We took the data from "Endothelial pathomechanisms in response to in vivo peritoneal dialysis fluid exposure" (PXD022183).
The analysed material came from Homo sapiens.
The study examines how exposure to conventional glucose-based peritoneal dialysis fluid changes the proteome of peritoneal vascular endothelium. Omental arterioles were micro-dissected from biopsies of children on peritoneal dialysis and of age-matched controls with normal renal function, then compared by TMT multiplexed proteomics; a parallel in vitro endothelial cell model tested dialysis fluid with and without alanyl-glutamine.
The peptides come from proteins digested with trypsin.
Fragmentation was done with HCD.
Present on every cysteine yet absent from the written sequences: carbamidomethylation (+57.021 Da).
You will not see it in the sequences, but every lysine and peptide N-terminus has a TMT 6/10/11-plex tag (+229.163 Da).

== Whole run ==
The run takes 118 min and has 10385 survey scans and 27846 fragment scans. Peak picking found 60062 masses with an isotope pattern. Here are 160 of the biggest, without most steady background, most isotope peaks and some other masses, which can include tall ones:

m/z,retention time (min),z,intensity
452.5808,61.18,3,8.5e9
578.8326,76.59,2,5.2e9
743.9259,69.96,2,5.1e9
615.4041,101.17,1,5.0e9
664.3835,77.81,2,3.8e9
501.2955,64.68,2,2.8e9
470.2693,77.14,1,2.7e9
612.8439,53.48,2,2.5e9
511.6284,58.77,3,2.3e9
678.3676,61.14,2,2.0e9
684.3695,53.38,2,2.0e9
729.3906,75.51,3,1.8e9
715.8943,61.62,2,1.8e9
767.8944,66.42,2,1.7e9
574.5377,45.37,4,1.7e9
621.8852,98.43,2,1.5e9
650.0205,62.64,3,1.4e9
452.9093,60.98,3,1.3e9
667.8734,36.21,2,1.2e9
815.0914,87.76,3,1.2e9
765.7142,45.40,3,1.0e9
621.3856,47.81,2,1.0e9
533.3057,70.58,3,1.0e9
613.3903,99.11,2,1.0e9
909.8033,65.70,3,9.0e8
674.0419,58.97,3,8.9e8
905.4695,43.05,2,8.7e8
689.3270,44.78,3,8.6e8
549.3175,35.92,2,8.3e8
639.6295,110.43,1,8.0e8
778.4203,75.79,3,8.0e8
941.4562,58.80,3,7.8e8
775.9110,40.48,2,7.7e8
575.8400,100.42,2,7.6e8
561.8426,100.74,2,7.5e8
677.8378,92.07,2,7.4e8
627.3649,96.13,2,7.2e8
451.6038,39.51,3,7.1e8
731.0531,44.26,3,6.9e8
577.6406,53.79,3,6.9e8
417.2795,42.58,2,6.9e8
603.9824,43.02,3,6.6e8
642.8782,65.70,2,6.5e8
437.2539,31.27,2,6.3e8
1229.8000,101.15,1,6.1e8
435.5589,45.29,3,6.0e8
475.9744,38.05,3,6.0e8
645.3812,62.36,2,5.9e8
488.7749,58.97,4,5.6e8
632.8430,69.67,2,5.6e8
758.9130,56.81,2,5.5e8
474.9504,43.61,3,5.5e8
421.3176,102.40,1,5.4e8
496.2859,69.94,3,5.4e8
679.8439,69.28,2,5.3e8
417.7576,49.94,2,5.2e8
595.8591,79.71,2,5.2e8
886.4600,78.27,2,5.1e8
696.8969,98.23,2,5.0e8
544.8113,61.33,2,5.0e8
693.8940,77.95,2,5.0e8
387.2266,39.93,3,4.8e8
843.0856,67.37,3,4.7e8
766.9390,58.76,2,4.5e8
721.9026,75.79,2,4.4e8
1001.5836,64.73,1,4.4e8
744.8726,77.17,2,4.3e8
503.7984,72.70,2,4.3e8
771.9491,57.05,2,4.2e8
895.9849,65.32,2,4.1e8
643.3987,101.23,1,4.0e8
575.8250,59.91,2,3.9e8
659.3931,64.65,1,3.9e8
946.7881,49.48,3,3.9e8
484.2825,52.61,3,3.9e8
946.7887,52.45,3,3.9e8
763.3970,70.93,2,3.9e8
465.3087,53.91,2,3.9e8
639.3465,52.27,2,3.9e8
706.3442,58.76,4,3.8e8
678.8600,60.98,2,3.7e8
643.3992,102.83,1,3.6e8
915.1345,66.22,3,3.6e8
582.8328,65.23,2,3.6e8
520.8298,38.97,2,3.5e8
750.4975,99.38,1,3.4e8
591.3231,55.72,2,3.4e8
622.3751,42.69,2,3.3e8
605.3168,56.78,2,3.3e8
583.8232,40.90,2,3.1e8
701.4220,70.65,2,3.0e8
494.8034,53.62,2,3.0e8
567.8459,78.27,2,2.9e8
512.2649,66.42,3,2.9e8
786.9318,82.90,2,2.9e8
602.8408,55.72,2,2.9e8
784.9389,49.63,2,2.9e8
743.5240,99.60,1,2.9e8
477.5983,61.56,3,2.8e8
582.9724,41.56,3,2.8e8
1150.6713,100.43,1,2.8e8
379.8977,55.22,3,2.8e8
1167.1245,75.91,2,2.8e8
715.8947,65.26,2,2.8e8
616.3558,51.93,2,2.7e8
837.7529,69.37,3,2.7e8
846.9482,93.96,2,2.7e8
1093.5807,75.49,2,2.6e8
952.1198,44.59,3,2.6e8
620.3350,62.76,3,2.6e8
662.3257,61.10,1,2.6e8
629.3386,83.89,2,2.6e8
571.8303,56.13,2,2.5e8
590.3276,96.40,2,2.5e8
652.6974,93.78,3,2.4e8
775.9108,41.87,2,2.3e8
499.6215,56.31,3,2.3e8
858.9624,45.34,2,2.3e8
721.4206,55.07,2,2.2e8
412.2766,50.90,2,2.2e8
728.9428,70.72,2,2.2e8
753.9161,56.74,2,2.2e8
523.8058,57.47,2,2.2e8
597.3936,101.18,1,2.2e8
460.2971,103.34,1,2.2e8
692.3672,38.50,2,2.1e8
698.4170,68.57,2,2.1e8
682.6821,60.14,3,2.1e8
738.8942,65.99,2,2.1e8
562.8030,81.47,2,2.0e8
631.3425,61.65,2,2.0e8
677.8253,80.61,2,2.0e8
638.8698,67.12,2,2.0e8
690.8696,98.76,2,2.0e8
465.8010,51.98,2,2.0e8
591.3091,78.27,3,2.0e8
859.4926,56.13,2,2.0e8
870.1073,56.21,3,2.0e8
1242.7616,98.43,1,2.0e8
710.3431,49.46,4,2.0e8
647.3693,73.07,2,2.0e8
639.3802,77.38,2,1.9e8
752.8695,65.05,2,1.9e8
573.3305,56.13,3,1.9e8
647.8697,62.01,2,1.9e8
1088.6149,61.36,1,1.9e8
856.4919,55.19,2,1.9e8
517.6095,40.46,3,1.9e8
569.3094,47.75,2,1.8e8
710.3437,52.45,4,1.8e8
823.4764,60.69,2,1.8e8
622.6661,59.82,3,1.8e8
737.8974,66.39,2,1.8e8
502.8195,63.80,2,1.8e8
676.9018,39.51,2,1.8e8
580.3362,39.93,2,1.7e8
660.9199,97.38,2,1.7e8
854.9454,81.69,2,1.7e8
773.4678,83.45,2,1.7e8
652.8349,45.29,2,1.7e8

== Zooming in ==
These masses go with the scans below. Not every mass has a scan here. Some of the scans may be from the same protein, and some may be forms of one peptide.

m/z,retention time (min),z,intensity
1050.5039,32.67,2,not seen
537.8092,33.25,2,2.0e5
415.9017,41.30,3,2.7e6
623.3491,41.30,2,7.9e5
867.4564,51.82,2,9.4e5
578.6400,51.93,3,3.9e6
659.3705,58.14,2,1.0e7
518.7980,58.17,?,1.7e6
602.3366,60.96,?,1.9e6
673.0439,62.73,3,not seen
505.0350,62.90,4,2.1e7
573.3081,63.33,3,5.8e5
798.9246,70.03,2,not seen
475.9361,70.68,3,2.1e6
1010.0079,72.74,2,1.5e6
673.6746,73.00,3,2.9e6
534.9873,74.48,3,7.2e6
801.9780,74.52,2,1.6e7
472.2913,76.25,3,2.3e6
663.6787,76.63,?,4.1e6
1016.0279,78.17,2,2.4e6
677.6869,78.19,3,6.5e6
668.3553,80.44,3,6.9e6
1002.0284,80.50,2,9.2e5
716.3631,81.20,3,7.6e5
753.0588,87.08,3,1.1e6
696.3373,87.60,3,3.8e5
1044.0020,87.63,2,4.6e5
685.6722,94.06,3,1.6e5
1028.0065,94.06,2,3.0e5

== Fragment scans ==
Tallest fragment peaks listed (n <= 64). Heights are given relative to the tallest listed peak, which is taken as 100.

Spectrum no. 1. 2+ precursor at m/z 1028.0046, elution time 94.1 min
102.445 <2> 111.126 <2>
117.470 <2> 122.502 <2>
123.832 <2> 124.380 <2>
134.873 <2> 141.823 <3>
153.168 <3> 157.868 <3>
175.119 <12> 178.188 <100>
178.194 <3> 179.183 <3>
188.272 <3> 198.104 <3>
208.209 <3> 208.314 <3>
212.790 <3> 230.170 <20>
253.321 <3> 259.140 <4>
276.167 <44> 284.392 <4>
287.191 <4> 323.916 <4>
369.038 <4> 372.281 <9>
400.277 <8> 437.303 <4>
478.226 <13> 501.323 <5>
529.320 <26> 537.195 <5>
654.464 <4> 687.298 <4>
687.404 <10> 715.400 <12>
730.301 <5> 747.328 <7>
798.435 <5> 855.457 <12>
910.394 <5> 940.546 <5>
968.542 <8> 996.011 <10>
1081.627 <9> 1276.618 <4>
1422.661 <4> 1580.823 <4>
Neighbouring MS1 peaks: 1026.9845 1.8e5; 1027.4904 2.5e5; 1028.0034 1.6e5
Peak labels: 175.119 (y1 +R), 276.167 (y2 +T), 478.226 (y4 +SD), 747.328 (y7 +PGD), 910.394 (y8 +Y), 287.191 (b1 +G), 400.277 (b2 +L), 529.320 (b3 +E), 715.400 (b4 +W), 259.140 (y2-NH3), 730.301 (y7-NH3), 1276.618 (y12-CH4SO), 798.435 (b5-CH4SO), 855.457 (b6-CH4SO), 968.542 (b7-CH4SO), 1081.627 (b8-CH4SO), 372.281 (a2), 501.323 (a3), 687.404 (a4), 996.011 (precursor-CH4SO++), 230.170 (cleaved tag)
Call: GLEWM[Oxidation]GIIYPGDSDTR (99%)
Source protein: Immunoglobulin heavy variable 5-51 (IGHV5-51, A0A0C4DH38)

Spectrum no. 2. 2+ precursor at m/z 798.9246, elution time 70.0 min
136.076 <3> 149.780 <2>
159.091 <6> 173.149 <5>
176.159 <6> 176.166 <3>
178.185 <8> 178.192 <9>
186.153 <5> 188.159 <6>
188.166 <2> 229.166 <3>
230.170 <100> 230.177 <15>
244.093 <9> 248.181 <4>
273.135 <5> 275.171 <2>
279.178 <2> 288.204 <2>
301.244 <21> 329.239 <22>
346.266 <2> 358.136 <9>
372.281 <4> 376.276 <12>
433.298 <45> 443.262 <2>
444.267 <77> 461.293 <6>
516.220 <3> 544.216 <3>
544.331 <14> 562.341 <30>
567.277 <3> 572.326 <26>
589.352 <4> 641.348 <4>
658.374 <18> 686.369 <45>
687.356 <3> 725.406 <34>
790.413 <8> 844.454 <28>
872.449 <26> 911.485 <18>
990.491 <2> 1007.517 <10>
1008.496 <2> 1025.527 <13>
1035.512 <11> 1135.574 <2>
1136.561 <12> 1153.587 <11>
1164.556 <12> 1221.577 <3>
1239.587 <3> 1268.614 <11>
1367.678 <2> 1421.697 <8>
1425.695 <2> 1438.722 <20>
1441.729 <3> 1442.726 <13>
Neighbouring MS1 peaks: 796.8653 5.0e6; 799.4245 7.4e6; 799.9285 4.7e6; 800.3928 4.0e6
Peak labels: 376.276 (y1 +K), 433.298 (y2 +G), 562.341 (y3 +E), 725.406 (y4 +Y), 911.485 (y5 +W), 1025.527 (y6 +N), 1153.587 (y7 +Q), 1268.614 (y8 +D), 329.239 (b1 +V), 444.267 (b2 +D), 572.326 (b3 +Q), 686.369 (b4 +N), 872.449 (b5 +W), 1035.512 (b6 +Y), 1164.556 (b7 +E), 1221.577 (b8 +G), 1007.517 (y6-H2O), 1008.496 (y6-NH3), 1135.574 (y7-H2O), 1136.561 (y7-NH3), 301.244 (a1), 544.331 (a3), 658.374 (a4), 844.454 (a5), 790.413 (precursor-NH3++), 244.093 (internal-DQ), 358.136 (internal-DQN), 544.216 (internal-DQNW), 136.076 (imm. Y), 159.091 (imm. W), 230.170 (cleaved tag)
Call: VDQNWYEGK (99%)
Source protein: Sorbin and SH3 domain-containing protein 2 (SORBS2, O94875)

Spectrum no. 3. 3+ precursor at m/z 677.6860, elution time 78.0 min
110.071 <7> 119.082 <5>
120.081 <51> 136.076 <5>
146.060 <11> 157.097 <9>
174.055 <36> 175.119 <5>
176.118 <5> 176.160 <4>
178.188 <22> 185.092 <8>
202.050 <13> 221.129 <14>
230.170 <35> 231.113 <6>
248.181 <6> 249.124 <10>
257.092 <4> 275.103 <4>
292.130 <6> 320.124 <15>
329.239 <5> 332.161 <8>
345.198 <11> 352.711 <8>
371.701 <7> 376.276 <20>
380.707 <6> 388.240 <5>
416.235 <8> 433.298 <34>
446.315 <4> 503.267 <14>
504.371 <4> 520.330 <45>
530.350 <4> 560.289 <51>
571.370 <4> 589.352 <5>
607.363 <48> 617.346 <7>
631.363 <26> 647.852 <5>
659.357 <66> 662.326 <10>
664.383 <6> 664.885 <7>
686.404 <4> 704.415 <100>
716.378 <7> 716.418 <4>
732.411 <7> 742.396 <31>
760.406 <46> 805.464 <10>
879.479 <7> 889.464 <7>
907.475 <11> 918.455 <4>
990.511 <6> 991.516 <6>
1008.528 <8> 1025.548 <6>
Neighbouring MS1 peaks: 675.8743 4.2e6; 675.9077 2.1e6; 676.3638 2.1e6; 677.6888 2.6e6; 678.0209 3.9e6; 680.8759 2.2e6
Peak labels: 376.276 (y1 +K), 433.298 (y2 +G), 520.330 (y3 +S), 607.363 (y4 +S), 704.415 (y5 +P), 352.711 (y5++), 805.464 (y6 +T), 345.198 (b1 +D), 416.235 (b2 +A), 503.267 (b3 +S), 560.289 (b4 +G), 659.357 (b5 +V), 760.406 (b6 +T), 907.475 (b7 +F), 1008.528 (b8 +T), 589.352 (y4-H2O), 686.404 (y5-H2O), 742.396 (b6-H2O), 889.464 (b7-H2O), 990.511 (b8-H2O), 388.240 (a2), 631.363 (a5), 732.411 (a6), 879.479 (a7), 157.097 (internal-GV), 185.092 (internal-PS), 221.129 (internal-TF-CO), 231.113 (internal-TF-H2O), 249.124 (internal-TF), 292.130 (internal-TW[Dioxidation]-CO), 320.124 (internal-TW[Dioxidation]), 120.081 (imm. F), 230.170 (cleaved tag), 991.516 (b8-H2O isotope)
Call: DASGVTFTW[Dioxidation]TPSSGK (90%)
Source protein: Immunoglobulin heavy constant alpha 1 (IGHA1, P01876)

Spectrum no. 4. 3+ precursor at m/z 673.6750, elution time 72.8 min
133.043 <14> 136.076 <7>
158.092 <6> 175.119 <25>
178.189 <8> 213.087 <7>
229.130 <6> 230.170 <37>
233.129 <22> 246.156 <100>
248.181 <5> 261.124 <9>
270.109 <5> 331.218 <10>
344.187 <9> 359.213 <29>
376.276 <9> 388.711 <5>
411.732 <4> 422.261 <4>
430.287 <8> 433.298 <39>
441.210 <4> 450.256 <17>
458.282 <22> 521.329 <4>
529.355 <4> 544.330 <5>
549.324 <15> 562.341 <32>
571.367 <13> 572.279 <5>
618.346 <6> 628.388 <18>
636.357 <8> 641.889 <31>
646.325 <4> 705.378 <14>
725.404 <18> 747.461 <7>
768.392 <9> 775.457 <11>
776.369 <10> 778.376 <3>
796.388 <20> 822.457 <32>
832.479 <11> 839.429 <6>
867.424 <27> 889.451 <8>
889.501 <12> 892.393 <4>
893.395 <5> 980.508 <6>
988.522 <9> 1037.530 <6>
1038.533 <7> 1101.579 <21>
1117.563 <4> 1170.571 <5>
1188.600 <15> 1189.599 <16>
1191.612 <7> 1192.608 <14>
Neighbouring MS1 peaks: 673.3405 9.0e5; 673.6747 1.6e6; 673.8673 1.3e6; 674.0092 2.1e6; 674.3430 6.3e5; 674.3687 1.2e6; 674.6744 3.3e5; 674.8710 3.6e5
Peak labels: 376.276 (y1 +K), 433.298 (y2 +G), 562.341 (y3 +E), 725.404 (y4 +Y), 822.457 (y5 +P), 411.732 (y5++), 450.256 (b2 +GY), 549.324 (b3 +V), 636.357 (b4 +S), 796.388 (b5 +C), 867.424 (b6 +A), 980.508 (b7 +L), 1037.530 (b8 +G), 544.330 (y3-H2O), 618.346 (b4-H2O), 778.376 (b5-H2O), 422.261 (a2), 521.329 (a3), 768.392 (a5), 839.429 (a6), 133.043 (imm. C(cam)), 136.076 (imm. Y), 230.170 (cleaved tag), 1038.533 (b8 isotope)
Call: GYVSCALGCPYEGK (99%)
Source protein: Hydroxymethylglutaryl-CoA lyase, mitochondrial (HMGCL, P35914)
Likely interfering peptide: EVLGFGGPDAR (2+, m/z 673.87): 175.119 (y1), 246.156 (y2), 458.282 (b2), 571.367 (b3), 572.279 (y6), 628.388 (b4), 775.457 (b5), 776.369 (y8), 832.479 (b6), 889.451 (y9), 889.501 (b7), 988.522 (y10), 1101.579 (b9)

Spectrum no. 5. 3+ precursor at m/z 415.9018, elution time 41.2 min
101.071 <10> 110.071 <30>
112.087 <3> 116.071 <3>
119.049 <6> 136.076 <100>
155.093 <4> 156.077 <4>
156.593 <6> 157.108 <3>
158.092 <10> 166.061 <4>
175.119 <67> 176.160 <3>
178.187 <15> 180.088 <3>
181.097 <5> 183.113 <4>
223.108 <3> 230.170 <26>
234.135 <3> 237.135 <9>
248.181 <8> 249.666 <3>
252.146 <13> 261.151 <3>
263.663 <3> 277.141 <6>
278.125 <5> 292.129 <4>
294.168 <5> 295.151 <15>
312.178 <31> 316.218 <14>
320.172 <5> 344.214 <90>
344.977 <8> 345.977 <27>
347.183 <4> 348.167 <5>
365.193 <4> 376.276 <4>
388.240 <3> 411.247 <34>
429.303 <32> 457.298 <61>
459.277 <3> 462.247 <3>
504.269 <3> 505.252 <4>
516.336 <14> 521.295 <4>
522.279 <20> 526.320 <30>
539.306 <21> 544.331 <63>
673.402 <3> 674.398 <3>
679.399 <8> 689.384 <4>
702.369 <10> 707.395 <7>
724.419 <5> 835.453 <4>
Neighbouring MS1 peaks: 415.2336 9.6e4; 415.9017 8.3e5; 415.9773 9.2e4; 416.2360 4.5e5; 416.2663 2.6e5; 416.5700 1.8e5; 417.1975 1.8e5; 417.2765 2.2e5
Peak labels: 175.119 (y1 +R), 312.178 (y2 +H), 156.593 (y2++), 411.247 (y3 +V), 539.306 (y4 +Q), 702.369 (y5 +Y), 344.214 (b1 +N), 457.298 (b2 +L), 544.331 (b3 +S), 707.395 (b4 +Y), 835.453 (b5 +Q), 157.108 (y1-H2O), 158.092 (y1-NH3), 294.168 (y2-H2O), 295.151 (y2-NH3), 521.295 (y4-H2O), 522.279 (y4-NH3), 526.320 (b3-H2O), 689.384 (b4-H2O), 316.218 (a1), 429.303 (a2), 516.336 (a3), 679.399 (a4), 237.135 (internal-VH), 292.129 (internal-YQ), 365.193 (internal-QVH), 101.071 (imm. Q), 110.071 (imm. H), 112.087 (imm. R-NH3), 136.076 (imm. Y), 230.170 (cleaved tag)
Call: NLSYQVHR (99%)
Source protein: Catenin delta-1 (CTNND1, O60716)

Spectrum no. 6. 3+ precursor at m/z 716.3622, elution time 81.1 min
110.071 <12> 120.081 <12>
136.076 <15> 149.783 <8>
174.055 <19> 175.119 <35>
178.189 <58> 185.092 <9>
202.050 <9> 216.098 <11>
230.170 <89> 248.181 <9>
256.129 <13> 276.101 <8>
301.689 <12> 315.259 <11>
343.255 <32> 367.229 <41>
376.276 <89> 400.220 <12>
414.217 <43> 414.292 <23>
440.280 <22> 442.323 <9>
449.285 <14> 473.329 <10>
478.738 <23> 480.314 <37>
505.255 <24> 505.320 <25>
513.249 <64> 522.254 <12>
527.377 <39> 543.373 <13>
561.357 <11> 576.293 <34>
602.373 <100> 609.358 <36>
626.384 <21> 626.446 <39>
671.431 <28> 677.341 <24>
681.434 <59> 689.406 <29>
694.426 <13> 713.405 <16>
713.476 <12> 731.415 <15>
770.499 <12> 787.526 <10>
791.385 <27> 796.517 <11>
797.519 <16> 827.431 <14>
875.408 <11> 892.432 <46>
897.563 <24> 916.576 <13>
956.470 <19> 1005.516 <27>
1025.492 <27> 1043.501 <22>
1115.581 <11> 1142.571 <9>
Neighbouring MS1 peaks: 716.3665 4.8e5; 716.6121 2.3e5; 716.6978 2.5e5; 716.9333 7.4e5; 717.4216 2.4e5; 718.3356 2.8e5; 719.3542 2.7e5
Peak labels: 175.119 (y1 +R), 505.255 (y4 +GCL), 576.293 (y5 +A), 677.341 (y6 +T), 791.385 (y7 +N), 892.432 (y8 +T), 1005.516 (y9 +L), 367.229 (b1 +H), 480.314 (b2 +I), 609.358 (b3 +E), 827.431 (b4 +W[Dioxidation]), 414.217 (b4++), 956.470 (b5 +E), 478.738 (b5++), 1043.501 (b6 +S), 522.254 (b6++), 1142.571 (b7 +V), 875.408 (y8-NH3), 1025.492 (b6-H2O), 513.249 (b6-H2O++), 110.071 (imm. H), 230.170 (cleaved tag)
Call: HIEW[Dioxidation]ESVLTNTAGCLR (90%)
Source protein: Catenin delta-1 (CTNND1, O60716)

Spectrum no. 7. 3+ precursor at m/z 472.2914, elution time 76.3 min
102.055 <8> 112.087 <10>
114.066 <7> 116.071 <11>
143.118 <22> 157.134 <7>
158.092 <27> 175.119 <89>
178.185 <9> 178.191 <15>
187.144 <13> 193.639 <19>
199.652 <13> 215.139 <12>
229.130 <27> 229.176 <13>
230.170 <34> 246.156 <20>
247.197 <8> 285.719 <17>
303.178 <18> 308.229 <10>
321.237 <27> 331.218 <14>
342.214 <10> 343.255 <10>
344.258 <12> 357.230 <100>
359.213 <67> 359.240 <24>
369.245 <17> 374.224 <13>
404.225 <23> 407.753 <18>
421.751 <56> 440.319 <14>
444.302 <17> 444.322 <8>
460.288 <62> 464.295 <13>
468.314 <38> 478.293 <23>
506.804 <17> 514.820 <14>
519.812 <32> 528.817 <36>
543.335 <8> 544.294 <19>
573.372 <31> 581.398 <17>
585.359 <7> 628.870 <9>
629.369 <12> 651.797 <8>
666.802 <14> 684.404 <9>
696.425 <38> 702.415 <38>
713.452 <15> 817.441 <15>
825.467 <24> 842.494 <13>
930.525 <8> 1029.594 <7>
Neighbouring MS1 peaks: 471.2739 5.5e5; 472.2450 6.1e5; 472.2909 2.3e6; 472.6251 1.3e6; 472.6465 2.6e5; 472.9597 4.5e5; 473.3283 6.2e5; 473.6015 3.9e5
Peak labels: 175.119 (y1 +R), 246.156 (y2 +A), 359.240 (y3 +L), 460.288 (y4 +T), 573.372 (y5 +L), 702.415 (y6 +E), 817.441 (y7 +D), 930.525 (y8 +L), 1029.594 (y9 +V), 193.639 (b1++ +R), 713.452 (b4 +VLD), 357.230 (b4++), 842.494 (b5 +E), 421.751 (b5++), 478.293 (b6++ +L), 528.817 (b7++ +T), 585.359 (b8++ +L), 158.092 (y1-NH3), 229.130 (y2-NH3), 342.214 (y3-NH3), 684.404 (y6-H2O), 468.314 (b2-NH3), 581.398 (b3-NH3), 696.425 (b4-NH3), 825.467 (b5-NH3), 519.812 (b7-H2O++), 187.144 (internal-LT-CO), 215.139 (internal-LT), 102.055 (imm. E), 112.087 (imm. R-NH3), 230.170 (cleaved tag)
Call: RVLDELTLAR (99%)
Source protein: Keratin, type I cytoskeletal 19 (KRT19, P08727) (or a close relative)

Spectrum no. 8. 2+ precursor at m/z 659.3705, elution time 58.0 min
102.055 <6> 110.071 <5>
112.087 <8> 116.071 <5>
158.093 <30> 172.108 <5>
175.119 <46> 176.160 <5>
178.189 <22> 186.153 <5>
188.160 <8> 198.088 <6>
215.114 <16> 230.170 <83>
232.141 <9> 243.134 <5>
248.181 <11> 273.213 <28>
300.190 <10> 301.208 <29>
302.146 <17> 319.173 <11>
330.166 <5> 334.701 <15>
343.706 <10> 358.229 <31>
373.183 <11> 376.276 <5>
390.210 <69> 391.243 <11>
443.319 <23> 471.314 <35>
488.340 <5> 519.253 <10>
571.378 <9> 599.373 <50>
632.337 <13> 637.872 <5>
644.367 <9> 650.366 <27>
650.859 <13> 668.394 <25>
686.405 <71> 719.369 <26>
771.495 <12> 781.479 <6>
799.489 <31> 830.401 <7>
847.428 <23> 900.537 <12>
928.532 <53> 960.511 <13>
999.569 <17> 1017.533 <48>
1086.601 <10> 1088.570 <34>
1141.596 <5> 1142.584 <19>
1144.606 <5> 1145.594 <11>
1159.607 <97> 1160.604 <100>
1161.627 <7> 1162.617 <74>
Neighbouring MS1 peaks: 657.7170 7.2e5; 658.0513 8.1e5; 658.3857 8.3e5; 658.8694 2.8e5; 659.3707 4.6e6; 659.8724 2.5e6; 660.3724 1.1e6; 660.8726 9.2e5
Peak labels: 175.119 (y1 +R), 232.141 (y2 +G), 319.173 (y3 +S), 390.210 (y4 +A), 519.253 (y5 +E), 632.337 (y6 +L), 719.369 (y7 +S), 847.428 (y8 +Q), 960.511 (y9 +L), 1017.533 (y10 +G), 301.208 (b1 +A), 358.229 (b2 +G), 471.314 (b3 +L), 599.373 (b4 +Q), 686.405 (b5 +S), 799.489 (b6 +L), 928.532 (b7 +E), 999.569 (b8 +A), 1086.601 (b9 +S), 158.093 (y1-NH3), 215.114 (y2-NH3), 302.146 (y3-NH3), 373.183 (y4-NH3), 830.401 (y8-NH3), 668.394 (b5-H2O), 781.479 (b6-H2O), 273.213 (a1), 443.319 (a3), 571.378 (a4), 771.495 (a6), 900.537 (a7), 650.366 (precursor-H2O++), 650.859 (precursor-NH3++), 243.134 (internal-LE), 330.166 (internal-SLE), 102.055 (imm. E), 112.087 (imm. R-NH3), 230.170 (cleaved tag)
Call: AGLQSLEASGR (99%)
Source protein: Target of Myb1 membrane trafficking protein (TOM1, O60784)

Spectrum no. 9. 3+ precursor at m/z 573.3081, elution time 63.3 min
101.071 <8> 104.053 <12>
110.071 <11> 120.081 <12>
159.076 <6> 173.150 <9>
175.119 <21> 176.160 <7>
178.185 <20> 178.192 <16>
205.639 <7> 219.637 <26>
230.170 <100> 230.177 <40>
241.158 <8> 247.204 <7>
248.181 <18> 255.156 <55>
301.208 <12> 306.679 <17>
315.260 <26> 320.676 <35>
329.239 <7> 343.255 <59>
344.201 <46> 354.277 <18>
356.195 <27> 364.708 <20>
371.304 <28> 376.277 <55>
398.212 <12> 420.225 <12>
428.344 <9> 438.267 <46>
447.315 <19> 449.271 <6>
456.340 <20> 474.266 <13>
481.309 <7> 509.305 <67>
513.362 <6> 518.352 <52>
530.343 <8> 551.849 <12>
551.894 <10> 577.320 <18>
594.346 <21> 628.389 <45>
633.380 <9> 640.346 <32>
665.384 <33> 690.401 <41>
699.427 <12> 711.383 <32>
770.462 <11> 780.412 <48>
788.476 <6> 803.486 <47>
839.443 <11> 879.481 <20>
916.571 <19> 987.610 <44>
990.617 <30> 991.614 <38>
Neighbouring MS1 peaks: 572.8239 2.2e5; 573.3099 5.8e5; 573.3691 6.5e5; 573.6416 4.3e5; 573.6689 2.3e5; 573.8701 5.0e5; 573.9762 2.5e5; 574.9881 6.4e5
Peak labels: 376.277 (y1 +K), 594.346 (y2 +W[Dioxidation]), 665.384 (y3 +A), 780.412 (y4 +D), 879.481 (y5 +V), 301.208 (b1 +A), 438.267 (b2 +H), 219.637 (b2++), 509.305 (b3 +A), 255.156 (b3++), 640.346 (b4 +M), 320.676 (b4++), 711.383 (b5 +A), 356.195 (b5++), 839.443 (b6 +Q), 420.225 (b6++), 577.320 (y2-NH3), 481.309 (a3), 101.071 (imm. Q), 104.053 (imm. M), 110.071 (imm. H), 230.170 (cleaved tag)
Call: AHAMAQVDAW[Dioxidation]K (90%)
Source protein: Acyl-coenzyme A thioesterase 1 (ACOT1, Q86TX2) (or a close relative)

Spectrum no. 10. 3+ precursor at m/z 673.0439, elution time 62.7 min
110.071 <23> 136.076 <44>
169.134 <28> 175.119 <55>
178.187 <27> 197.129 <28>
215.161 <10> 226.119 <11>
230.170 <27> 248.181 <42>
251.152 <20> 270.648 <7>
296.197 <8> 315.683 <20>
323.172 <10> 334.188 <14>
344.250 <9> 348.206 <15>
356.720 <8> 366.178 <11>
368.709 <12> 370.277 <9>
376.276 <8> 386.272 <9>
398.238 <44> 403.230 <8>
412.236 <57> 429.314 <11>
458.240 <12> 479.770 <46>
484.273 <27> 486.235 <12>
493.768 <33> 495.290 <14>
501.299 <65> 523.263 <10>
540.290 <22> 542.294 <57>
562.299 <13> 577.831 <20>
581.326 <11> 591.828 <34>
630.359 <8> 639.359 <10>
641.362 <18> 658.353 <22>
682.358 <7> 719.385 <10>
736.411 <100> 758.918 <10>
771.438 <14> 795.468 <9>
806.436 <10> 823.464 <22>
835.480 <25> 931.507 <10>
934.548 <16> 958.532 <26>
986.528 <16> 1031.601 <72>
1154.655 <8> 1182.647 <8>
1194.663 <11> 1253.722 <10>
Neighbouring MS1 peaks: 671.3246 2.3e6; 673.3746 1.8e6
Peak labels: 175.119 (y1 +R), 403.230 (y3 +LD), 540.290 (y4 +H), 270.648 (y4++), 639.359 (y5 +V), 736.411 (y6 +P), 368.709 (y6++), 835.480 (y7 +V), 934.548 (y8 +V), 1031.601 (y9 +P), 1194.663 (y10 +Y), 758.918 (y13++ +PPQ), 386.272 (b1 +R), 501.299 (b2 +D), 251.152 (b2++), 348.206 (b4++ +PP), 823.464 (b5 +Q), 412.236 (b5++), 986.528 (b6 +Y), 493.768 (b6++), 542.294 (b7++ +P), 1182.647 (b8 +V), 591.828 (b8++), 641.362 (b9++ +V), 523.263 (y4-NH3), 719.385 (y6-NH3), 484.273 (b2-NH3), 581.326 (b3-NH3), 806.436 (b5-NH3), 795.468 (a5), 958.532 (a6), 1154.655 (a8), 169.134 (internal-PV-CO), 197.129 (internal-PV), 226.119 (internal-PQ), 296.197 (internal-PVV), 323.172 (internal-PPQ), 334.188 (internal-PVH), 366.178 (internal-HLD), 486.235 (internal-PPQY), 562.299 (internal-PVHLD), 682.358 (internal-PPQYPV), 110.071 (imm. H), 136.076 (imm. Y), 230.170 (cleaved tag)
Call: RDPPQYPVVPVHLDR (99%)
Source protein: Non-secretory ribonuclease (RNASE2, P10153)

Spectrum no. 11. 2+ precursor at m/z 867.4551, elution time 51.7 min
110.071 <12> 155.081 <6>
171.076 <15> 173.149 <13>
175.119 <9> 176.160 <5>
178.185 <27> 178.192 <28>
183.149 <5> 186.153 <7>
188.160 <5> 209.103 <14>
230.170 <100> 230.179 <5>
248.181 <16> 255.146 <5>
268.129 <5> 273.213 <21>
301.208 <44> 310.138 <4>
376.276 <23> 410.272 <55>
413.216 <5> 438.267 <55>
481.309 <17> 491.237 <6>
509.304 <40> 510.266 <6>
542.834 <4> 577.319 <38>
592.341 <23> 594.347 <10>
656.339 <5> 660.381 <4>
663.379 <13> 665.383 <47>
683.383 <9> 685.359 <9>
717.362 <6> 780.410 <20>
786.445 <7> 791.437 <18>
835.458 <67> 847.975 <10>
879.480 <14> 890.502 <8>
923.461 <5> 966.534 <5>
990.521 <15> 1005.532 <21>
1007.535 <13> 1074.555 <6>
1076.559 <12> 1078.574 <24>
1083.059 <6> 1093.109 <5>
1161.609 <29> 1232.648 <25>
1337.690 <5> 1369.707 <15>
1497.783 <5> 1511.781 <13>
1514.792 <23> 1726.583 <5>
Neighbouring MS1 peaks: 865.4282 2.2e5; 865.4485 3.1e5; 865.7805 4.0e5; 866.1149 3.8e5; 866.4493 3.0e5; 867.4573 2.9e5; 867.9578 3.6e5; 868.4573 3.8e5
Relative to scan 9, the neutral mass is about 15.99 Da heavier. Recurring here: that scan's b1, b2, b3, y1, y2, y3, y4 and y5. Moved by the same mass: scan 9's b4 to 656.339.
Peak labels: 376.276 (y1 +K), 594.347 (y2 +W[Dioxidation]), 665.383 (y3 +A), 780.410 (y4 +D), 879.480 (y5 +V), 1007.535 (y6 +Q), 1078.574 (y7 +A), 717.362 (y10++ +HAM[Oxidation]), 301.208 (b1 +A), 438.267 (b2 +H), 509.304 (b3 +A), 656.339 (b4 +M[Oxidation]), 577.319 (y2-NH3), 1161.609 (y8-CH4SO), 1232.648 (y9-CH4SO), 1369.707 (y10-CH4SO), 685.359 (y10-CH4SO++), 592.341 (b4-CH4SO), 663.379 (b5-CH4SO), 791.437 (b6-CH4SO), 890.502 (b7-CH4SO), 1005.532 (b8-CH4SO), 273.213 (a1), 410.272 (a2), 481.309 (a3), 835.458 (precursor-CH4SO++), 209.103 (internal-HA), 110.071 (imm. H), 230.170 (cleaved tag)
Call: AHAM[Oxidation]AQVDAW[Dioxidation]K (90%)
Source protein: Acyl-coenzyme A thioesterase 1 (ACOT1, Q86TX2) (or a close relative)

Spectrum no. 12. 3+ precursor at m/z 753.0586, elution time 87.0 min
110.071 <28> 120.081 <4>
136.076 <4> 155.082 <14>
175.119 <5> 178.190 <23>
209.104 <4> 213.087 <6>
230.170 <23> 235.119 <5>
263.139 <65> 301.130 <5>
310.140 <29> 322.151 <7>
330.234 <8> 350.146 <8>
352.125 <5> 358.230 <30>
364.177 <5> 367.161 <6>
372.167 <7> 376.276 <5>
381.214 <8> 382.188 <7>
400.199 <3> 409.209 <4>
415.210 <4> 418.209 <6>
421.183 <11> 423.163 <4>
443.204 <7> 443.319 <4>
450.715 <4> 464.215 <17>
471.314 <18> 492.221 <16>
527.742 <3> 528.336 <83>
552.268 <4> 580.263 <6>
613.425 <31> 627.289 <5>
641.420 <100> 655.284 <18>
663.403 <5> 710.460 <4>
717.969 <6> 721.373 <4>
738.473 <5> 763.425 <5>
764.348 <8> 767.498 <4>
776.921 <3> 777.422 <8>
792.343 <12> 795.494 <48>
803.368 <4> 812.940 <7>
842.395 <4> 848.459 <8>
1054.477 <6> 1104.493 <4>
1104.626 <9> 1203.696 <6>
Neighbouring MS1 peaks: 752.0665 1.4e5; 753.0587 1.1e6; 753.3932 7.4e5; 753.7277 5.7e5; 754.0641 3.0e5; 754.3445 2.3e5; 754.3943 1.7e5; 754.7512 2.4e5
Peak labels: 263.139 (y2 +PF), 400.199 (y3 +H), 842.395 (y7), 1054.477 (y9 +PD), 527.742 (y9++), 358.230 (b1 +Q), 471.314 (b2 +L), 528.336 (b3 +G), 641.420 (b4 +L), 738.473 (b5 +P), 795.494 (b6 +G), 1104.626 (b9 +PPD), 1203.696 (b10 +V), 776.921 (b13++ +PDH), 382.188 (y3-H2O), 330.234 (a1), 443.319 (a2), 613.425 (a4), 767.498 (a6), 155.082 (internal-PG), 209.104 (internal-HA), 213.087 (internal-PD), 235.119 (internal-HP), 301.130 (internal-YH), 310.140 (internal-PPD), 350.146 (internal-PDH), 367.161 (internal-GPPD), 372.167 (internal-AYH), 409.209 (internal-PPDV), 421.183 (internal-PDHA), 443.204 (internal-HAAY), 464.215 (internal-PGPPD), 492.221 (internal-PDHAA), 655.284 (internal-PDHAAY), 110.071 (imm. H), 120.081 (imm. F), 136.076 (imm. Y), 230.170 (cleaved tag)
Call: QLGLPGPPDVPDHAAYHPF (99%)
Source protein: Inter-alpha-trypsin inhibitor heavy chain H4 (ITIH4, Q14624)

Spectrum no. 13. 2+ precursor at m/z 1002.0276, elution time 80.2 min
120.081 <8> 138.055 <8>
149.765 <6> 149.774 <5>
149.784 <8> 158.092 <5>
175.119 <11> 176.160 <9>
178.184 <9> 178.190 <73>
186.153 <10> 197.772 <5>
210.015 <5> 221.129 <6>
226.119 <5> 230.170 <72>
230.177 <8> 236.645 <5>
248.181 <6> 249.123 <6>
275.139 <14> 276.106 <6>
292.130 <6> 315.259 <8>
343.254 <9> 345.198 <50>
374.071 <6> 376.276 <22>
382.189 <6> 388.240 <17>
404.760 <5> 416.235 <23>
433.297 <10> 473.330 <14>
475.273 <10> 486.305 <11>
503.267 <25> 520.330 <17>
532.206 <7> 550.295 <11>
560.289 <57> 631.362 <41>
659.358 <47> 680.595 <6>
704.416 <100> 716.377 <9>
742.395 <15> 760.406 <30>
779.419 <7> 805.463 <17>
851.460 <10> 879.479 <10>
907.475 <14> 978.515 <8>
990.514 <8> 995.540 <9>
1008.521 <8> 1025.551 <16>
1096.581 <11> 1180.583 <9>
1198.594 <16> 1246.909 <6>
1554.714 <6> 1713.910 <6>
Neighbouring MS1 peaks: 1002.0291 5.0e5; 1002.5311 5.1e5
Relative to scan 3, the neutral mass is about 28.00 Da lighter. Recurring here: that scan's b6, b7, b8, y1, y2, y3, y5 and y6.
Peak labels: 376.276 (y1 +K), 433.297 (y2 +G), 520.330 (y3 +S), 704.416 (y5 +PS), 805.463 (y6 +T), 995.540 (y7 +W[Trp->Kynurenin]), 1096.581 (y8 +T), 345.198 (b1 +D), 416.235 (b2 +A), 503.267 (b3 +S), 560.289 (b4 +G), 659.358 (b5 +V), 760.406 (b6 +T), 907.475 (b7 +F), 1008.521 (b8 +T), 1198.594 (b9 +W[Trp->Kynurenin]), 978.515 (y7-NH3), 742.395 (b6-H2O), 990.514 (b8-H2O), 1180.583 (b9-H2O), 388.240 (a2), 475.273 (a3), 631.362 (a5), 879.479 (a7), 221.129 (internal-TF-CO), 249.123 (internal-TF), 292.130 (internal-TW[Trp->Kynurenin]), 120.081 (imm. F), 230.170 (cleaved tag)
Call: DASGVTFTW[Trp->Kynurenin]TPSSGK (90%)
Source protein: Immunoglobulin heavy constant alpha 1 (IGHA1, P01876)

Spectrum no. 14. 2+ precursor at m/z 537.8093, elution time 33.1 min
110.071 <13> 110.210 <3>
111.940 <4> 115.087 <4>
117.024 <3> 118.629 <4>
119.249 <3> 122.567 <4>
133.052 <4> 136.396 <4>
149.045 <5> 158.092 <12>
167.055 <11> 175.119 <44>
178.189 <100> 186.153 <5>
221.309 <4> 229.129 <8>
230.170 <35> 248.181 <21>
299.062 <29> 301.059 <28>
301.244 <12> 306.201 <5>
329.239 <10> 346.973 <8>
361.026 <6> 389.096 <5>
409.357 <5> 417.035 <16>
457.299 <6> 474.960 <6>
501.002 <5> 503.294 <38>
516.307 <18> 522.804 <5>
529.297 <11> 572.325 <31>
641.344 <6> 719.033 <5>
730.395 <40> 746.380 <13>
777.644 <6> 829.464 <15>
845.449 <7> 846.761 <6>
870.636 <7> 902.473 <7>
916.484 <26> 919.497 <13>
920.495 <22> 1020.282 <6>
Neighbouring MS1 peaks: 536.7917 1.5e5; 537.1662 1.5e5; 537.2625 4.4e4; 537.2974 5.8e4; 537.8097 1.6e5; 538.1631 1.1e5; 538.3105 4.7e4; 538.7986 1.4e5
Peak labels: 175.119 (y1 +R), 503.294 (y5), 746.380 (y7 +QD), 329.239 (b1 +V), 457.299 (b2 +Q), 572.325 (b3 +D), 730.395 (b5 +SA), 829.464 (b6 +V), 158.092 (y1-NH3), 229.129 (y2-NH3), 641.344 (b4-H2O), 301.244 (a1), 529.297 (precursor-NH3++), 230.170 (cleaved tag)
Call: VQDSAVAR (95%)
Source protein: Multimerin-2 (MMRN2, Q9H8L6)

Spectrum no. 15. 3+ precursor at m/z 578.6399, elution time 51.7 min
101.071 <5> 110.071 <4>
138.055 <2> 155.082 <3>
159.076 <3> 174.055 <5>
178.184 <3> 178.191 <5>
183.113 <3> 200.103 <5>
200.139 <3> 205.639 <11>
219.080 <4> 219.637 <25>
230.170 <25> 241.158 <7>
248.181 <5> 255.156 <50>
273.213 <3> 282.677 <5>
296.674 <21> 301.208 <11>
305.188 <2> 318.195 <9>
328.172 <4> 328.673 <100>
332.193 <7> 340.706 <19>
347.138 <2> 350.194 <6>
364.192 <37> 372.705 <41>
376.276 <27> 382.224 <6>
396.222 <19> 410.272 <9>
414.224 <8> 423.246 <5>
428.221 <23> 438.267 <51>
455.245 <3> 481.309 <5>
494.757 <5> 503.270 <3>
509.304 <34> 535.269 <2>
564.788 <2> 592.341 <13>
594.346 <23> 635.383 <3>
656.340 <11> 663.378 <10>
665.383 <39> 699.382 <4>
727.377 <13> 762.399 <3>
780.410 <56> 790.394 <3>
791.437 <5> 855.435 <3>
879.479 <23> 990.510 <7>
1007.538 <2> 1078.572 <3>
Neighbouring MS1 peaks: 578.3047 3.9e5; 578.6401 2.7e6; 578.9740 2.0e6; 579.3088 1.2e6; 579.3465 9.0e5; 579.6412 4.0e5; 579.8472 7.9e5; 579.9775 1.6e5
The same neutral mass as scan 11, at another charge and at about the same time. Recurring here: scan 11's b4, y1, y2, y3, y4, y5, y6 and y7.
Peak labels: 376.276 (y1 +K), 594.346 (y2 +W[Dioxidation]), 665.383 (y3 +A), 780.410 (y4 +D), 879.479 (y5 +V), 1007.538 (y6 +Q), 1078.572 (y7 +A), 301.208 (b1 +A), 438.267 (b2 +H), 219.637 (b2++), 509.304 (b3 +A), 255.156 (b3++), 656.340 (b4 +M[Oxidation]), 328.673 (b4++), 727.377 (b5 +A), 364.192 (b5++), 855.435 (b6 +Q), 428.221 (b6++), 535.269 (b8++ +VD), 762.399 (y4-H2O), 990.510 (y6-NH3), 592.341 (b4-CH4SO), 663.378 (b5-CH4SO), 791.437 (b6-CH4SO), 273.213 (a1), 410.272 (a2), 481.309 (a3), 699.382 (a5), 200.103 (internal-AQ), 219.080 (internal-AM[Oxidation]), 347.138 (internal-M[Oxidation]AQ), 101.071 (imm. Q), 110.071 (imm. H), 230.170 (cleaved tag)
Call: AHAM[Oxidation]AQVDAW[Dioxidation]K (90%)
Source protein: Acyl-coenzyme A thioesterase 1 (ACOT1, Q86TX2) (or a close relative)

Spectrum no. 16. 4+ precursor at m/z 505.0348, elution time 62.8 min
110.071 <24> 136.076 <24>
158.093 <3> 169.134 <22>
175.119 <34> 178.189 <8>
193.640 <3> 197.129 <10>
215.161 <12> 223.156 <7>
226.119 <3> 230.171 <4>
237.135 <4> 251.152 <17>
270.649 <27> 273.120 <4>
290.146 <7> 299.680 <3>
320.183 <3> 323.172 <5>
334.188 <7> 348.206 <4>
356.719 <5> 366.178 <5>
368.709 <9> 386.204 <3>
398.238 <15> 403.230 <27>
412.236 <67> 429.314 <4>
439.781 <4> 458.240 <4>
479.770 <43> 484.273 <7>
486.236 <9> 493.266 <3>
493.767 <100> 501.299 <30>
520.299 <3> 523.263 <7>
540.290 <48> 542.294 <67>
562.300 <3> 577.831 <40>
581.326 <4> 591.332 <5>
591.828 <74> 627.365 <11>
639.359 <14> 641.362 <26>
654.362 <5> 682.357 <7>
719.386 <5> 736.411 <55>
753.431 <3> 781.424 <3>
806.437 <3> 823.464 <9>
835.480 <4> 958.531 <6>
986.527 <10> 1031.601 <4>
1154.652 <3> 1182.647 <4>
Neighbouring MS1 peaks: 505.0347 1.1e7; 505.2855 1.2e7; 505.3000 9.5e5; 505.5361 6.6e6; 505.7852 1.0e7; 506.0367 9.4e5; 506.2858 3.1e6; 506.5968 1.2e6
Same neutral mass as scan 10, at another charge and at about the same time. Recurring here: that scan's y3, y4, y4++, y5, y6, y6++, y7 and y9.
Peak labels: 175.119 (y1 +R), 290.146 (y2 +D), 403.230 (y3 +L), 540.290 (y4 +H), 270.649 (y4++), 639.359 (y5 +V), 320.183 (y5++), 736.411 (y6 +P), 368.709 (y6++), 835.480 (y7 +V), 1031.601 (y9 +PV), 193.640 (b1++ +R), 501.299 (b2 +D), 251.152 (b2++), 299.680 (b3++ +P), 348.206 (b4++ +P), 823.464 (b5 +Q), 412.236 (b5++), 986.527 (b6 +Y), 493.767 (b6++), 542.294 (b7++ +P), 1182.647 (b8 +V), 591.828 (b8++), 641.362 (b9++ +V), 158.093 (y1-NH3), 273.120 (y2-NH3), 386.204 (y3-NH3), 523.263 (y4-NH3), 719.386 (y6-NH3), 484.273 (b2-NH3), 581.326 (b3-NH3), 806.437 (b5-NH3), 958.531 (a6), 1154.652 (a8), 169.134 (internal-PV-CO), 197.129 (internal-PV), 226.119 (internal-PQ), 237.135 (internal-VH), 323.172 (internal-PPQ), 334.188 (internal-PVH), 366.178 (internal-HLD), 486.236 (internal-PPQY), 562.300 (internal-PVHLD), 682.357 (internal-PPQYPV), 110.071 (imm. H), 136.076 (imm. Y), 230.171 (cleaved tag)
Call: RDPPQYPVVPVHLDR (99%)
Source protein: Non-secretory ribonuclease (RNASE2, P10153)

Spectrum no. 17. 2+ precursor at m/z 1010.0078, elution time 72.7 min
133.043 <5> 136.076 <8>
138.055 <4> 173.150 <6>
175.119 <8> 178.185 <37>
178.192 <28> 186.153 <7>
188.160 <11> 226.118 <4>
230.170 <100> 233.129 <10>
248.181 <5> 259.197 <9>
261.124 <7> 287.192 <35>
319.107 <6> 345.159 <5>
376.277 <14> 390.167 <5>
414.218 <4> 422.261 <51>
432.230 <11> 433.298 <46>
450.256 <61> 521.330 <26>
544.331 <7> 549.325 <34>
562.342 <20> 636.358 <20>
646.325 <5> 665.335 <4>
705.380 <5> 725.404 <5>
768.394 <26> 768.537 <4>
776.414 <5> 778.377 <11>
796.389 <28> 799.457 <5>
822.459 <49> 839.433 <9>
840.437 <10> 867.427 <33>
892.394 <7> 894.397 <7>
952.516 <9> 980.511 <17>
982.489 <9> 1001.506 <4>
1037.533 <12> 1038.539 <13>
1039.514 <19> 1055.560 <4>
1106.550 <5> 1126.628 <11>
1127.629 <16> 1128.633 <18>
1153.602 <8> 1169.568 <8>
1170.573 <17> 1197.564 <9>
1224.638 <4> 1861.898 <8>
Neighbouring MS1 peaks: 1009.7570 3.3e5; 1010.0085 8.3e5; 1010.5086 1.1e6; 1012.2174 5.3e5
The same neutral mass as scan 4, at another charge and at about the same time. Shared peaks include scan 4's b6, b7, b8, y1, y2, y3, y4 and y5.
Peak labels: 376.277 (y1 +K), 433.298 (y2 +G), 562.342 (y3 +E), 725.404 (y4 +Y), 822.459 (y5 +P), 982.489 (y6 +C), 1039.514 (y7 +G), 287.192 (b1 +G), 450.256 (b2 +Y), 549.325 (b3 +V), 636.358 (b4 +S), 796.389 (b5 +C), 867.427 (b6 +A), 980.511 (b7 +L), 1037.533 (b8 +G), 1197.564 (b9 +C), 544.331 (y3-H2O), 778.377 (b5-H2O), 259.197 (a1), 422.261 (a2), 521.330 (a3), 768.394 (a5), 839.433 (a6), 952.516 (a7), 1169.568 (a9), 1001.506 (precursor-NH3++), 233.129 (internal-PY-CO), 261.124 (internal-PY), 319.107 (internal-SCA), 345.159 (internal-CAL), 390.167 (internal-PYE), 133.043 (imm. C(cam)), 136.076 (imm. Y), 230.170 (cleaved tag), 1038.539 (b8 isotope)
Call: GYVSCALGCPYEGK (99%)
Source protein: Hydroxymethylglutaryl-CoA lyase, mitochondrial (HMGCL, P35914)

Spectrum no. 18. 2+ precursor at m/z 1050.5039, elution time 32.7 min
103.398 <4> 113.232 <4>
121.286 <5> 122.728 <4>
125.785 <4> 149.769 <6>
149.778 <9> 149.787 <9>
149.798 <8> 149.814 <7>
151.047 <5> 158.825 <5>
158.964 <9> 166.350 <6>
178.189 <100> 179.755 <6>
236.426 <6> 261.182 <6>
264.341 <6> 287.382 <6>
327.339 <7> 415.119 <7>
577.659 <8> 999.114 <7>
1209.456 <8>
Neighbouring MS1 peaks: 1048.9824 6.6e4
Peak labels: none made
Call: unassigned

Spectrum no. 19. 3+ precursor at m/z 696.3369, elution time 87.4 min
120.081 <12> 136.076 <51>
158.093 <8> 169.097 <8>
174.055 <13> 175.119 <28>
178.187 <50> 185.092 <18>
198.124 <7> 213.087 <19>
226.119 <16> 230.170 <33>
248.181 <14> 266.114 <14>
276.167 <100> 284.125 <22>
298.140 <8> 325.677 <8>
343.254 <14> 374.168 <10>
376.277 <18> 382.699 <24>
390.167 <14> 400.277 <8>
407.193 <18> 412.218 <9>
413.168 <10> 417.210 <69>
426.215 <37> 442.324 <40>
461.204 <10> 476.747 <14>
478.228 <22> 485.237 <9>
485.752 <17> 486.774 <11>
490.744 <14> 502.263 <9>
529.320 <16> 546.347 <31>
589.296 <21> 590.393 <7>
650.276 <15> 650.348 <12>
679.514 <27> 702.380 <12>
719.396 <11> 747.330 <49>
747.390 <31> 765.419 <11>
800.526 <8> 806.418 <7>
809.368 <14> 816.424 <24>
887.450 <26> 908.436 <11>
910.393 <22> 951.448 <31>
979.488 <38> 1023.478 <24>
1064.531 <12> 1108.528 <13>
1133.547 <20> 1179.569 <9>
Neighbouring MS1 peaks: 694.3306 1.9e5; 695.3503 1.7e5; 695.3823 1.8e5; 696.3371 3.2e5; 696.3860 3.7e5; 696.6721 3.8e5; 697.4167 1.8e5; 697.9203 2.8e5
Relative to scan 1, this peptide measures about 31.99 Da heavier. Shared peaks include that scan's b2, b3, y1, y2, y4, y7 and y8. Shifted by that mass: scan 1's b4 to 747.390.
Peak labels: 175.119 (y1 +R), 276.167 (y2 +T), 478.228 (y4 +SD), 650.276 (y6 +GD), 747.330 (y7 +P), 374.168 (y7++), 910.393 (y8 +Y), 1023.478 (y9 +I), 400.277 (b2 +GL), 529.320 (b3 +E), 747.390 (b4 +W[Dioxidation]), 951.448 (b6 +M[Oxidation]G), 1064.531 (b7 +I), 158.093 (y1-NH3), 461.204 (y4-NH3), 887.450 (b6-CH4SO), 719.396 (a4), 136.076 (imm. Y), 230.170 (cleaved tag)
Call: GLEW[Dioxidation]M[Oxidation]GIIYPGDSDTR (90%)
Source protein: Immunoglobulin heavy variable 5-51 (IGHV5-51, A0A0C4DH38)

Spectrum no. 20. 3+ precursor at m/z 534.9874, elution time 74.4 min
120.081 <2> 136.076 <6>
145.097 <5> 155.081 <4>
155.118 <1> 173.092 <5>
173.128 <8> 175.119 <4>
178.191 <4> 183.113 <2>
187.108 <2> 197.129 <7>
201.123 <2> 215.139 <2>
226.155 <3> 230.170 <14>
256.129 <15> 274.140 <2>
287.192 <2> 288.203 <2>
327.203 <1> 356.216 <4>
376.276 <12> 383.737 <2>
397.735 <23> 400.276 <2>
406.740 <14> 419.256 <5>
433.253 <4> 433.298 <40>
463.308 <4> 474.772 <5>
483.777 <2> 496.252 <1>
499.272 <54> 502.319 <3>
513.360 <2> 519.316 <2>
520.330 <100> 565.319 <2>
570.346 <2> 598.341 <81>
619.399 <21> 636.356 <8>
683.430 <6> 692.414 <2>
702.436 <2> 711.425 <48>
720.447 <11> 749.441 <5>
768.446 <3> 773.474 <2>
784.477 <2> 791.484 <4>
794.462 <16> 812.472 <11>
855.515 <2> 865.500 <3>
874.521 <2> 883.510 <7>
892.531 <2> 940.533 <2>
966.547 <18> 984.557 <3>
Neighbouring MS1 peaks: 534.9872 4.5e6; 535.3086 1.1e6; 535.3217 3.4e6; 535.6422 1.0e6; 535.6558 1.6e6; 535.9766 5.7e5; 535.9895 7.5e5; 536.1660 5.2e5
Peak labels: 376.276 (y1 +K), 433.298 (y2 +G), 520.330 (y3 +S), 619.399 (y4 +V), 720.447 (y5 +T), 791.484 (y6 +A), 892.531 (y7 +T), 287.192 (b1 +G), 499.272 (b3 +PD), 598.341 (b4 +V), 711.425 (b5 +L), 812.472 (b6 +T), 883.510 (b7 +A), 984.557 (b8 +T), 502.319 (y3-H2O), 702.436 (y5-H2O), 773.474 (y6-H2O), 874.521 (y7-H2O), 794.462 (b6-H2O), 865.500 (b7-H2O), 966.547 (b8-H2O), 570.346 (a4), 683.430 (a5), 784.477 (a6), 855.515 (a7), 145.097 (internal-TA-CO), 155.081 (internal-TA-H2O), 173.092 (internal-TA), 173.128 (internal-TV-CO), 183.113 (internal-TV-H2O), 187.108 (internal-VS), 197.129 (internal-LT-H2O), 201.123 (internal-TV), 215.139 (internal-LT), 256.129 (internal-TAT-H2O), 274.140 (internal-TAT), 230.170 (cleaved tag)
Call: GPDVLTATVSGK (99%)
Source protein: Inter-alpha-trypsin inhibitor heavy chain H4 (ITIH4, Q14624)

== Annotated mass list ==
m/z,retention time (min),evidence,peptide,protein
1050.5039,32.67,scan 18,unknown,-
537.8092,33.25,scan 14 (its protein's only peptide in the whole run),VQDSAVAR,MMRN2 (rests on one peptide)
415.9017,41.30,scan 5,NLSYQVHR,CTNND1
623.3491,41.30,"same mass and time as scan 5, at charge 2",NLSYQVHR,CTNND1
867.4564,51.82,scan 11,AHAM[Oxidation]AQVDAW[Dioxidation]K,ACOT1 (or a close relative)
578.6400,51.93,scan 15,AHAM[Oxidation]AQVDAW[Dioxidation]K,ACOT1 (or a close relative)
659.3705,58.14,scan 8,AGLQSLEASGR,TOM1
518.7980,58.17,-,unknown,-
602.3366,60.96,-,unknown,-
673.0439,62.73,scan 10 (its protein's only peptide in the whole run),RDPPQYPVVPVHLDR,RNASE2 (rests on one peptide)
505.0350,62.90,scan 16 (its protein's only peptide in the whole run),RDPPQYPVVPVHLDR,RNASE2 (rests on one peptide)
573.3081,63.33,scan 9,AHAMAQVDAW[Dioxidation]K,ACOT1 (or a close relative)
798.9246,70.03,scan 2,VDQNWYEGK,SORBS2
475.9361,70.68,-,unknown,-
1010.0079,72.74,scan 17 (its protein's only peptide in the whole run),GYVSCALGCPYEGK,HMGCL (rests on one peptide)
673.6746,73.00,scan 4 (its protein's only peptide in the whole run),GYVSCALGCPYEGK,HMGCL (rests on one peptide)
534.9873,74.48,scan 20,GPDVLTATVSGK,ITIH4
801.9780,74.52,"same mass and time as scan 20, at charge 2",GPDVLTATVSGK,ITIH4
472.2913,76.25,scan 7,RVLDELTLAR,KRT19 (or a close relative)
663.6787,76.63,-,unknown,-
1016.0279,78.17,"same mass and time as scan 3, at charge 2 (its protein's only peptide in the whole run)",DASGVTFTW[Dioxidation]TPSSGK,IGHA1 (rests on one peptide)
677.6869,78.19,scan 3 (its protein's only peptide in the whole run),DASGVTFTW[Dioxidation]TPSSGK,IGHA1 (rests on one peptide)
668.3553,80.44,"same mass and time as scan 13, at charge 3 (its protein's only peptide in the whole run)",DASGVTFTW[Trp->Kynurenin]TPSSGK,IGHA1 (rests on one peptide)
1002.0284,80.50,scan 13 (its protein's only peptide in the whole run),DASGVTFTW[Trp->Kynurenin]TPSSGK,IGHA1 (rests on one peptide)
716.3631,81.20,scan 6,HIEW[Dioxidation]ESVLTNTAGCLR,CTNND1
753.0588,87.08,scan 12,QLGLPGPPDVPDHAAYHPF,ITIH4
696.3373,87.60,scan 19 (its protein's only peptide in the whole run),GLEW[Dioxidation]M[Oxidation]GIIYPGDSDTR,IGHV5-51 (rests on one peptide)
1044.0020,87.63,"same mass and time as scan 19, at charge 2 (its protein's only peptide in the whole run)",GLEW[Dioxidation]M[Oxidation]GIIYPGDSDTR,IGHV5-51 (rests on one peptide)
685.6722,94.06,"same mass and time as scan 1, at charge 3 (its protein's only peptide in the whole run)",GLEWM[Oxidation]GIIYPGDSDTR,IGHV5-51 (rests on one peptide)
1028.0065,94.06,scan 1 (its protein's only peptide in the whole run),GLEWM[Oxidation]GIIYPGDSDTR,IGHV5-51 (rests on one peptide)

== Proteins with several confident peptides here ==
- Scans 5 and 6: 2 peptides of Catenin delta-1 (CTNND1, O60716). These scans cover residues 520-535 and 585-592 of its 968 residues.
- Scans 12 and 20: 2 peptides of Inter-alpha-trypsin inhibitor heavy chain H4 (ITIH4, Q14624). These scans cover residues 501-512 and 669-687 of its 930 residues.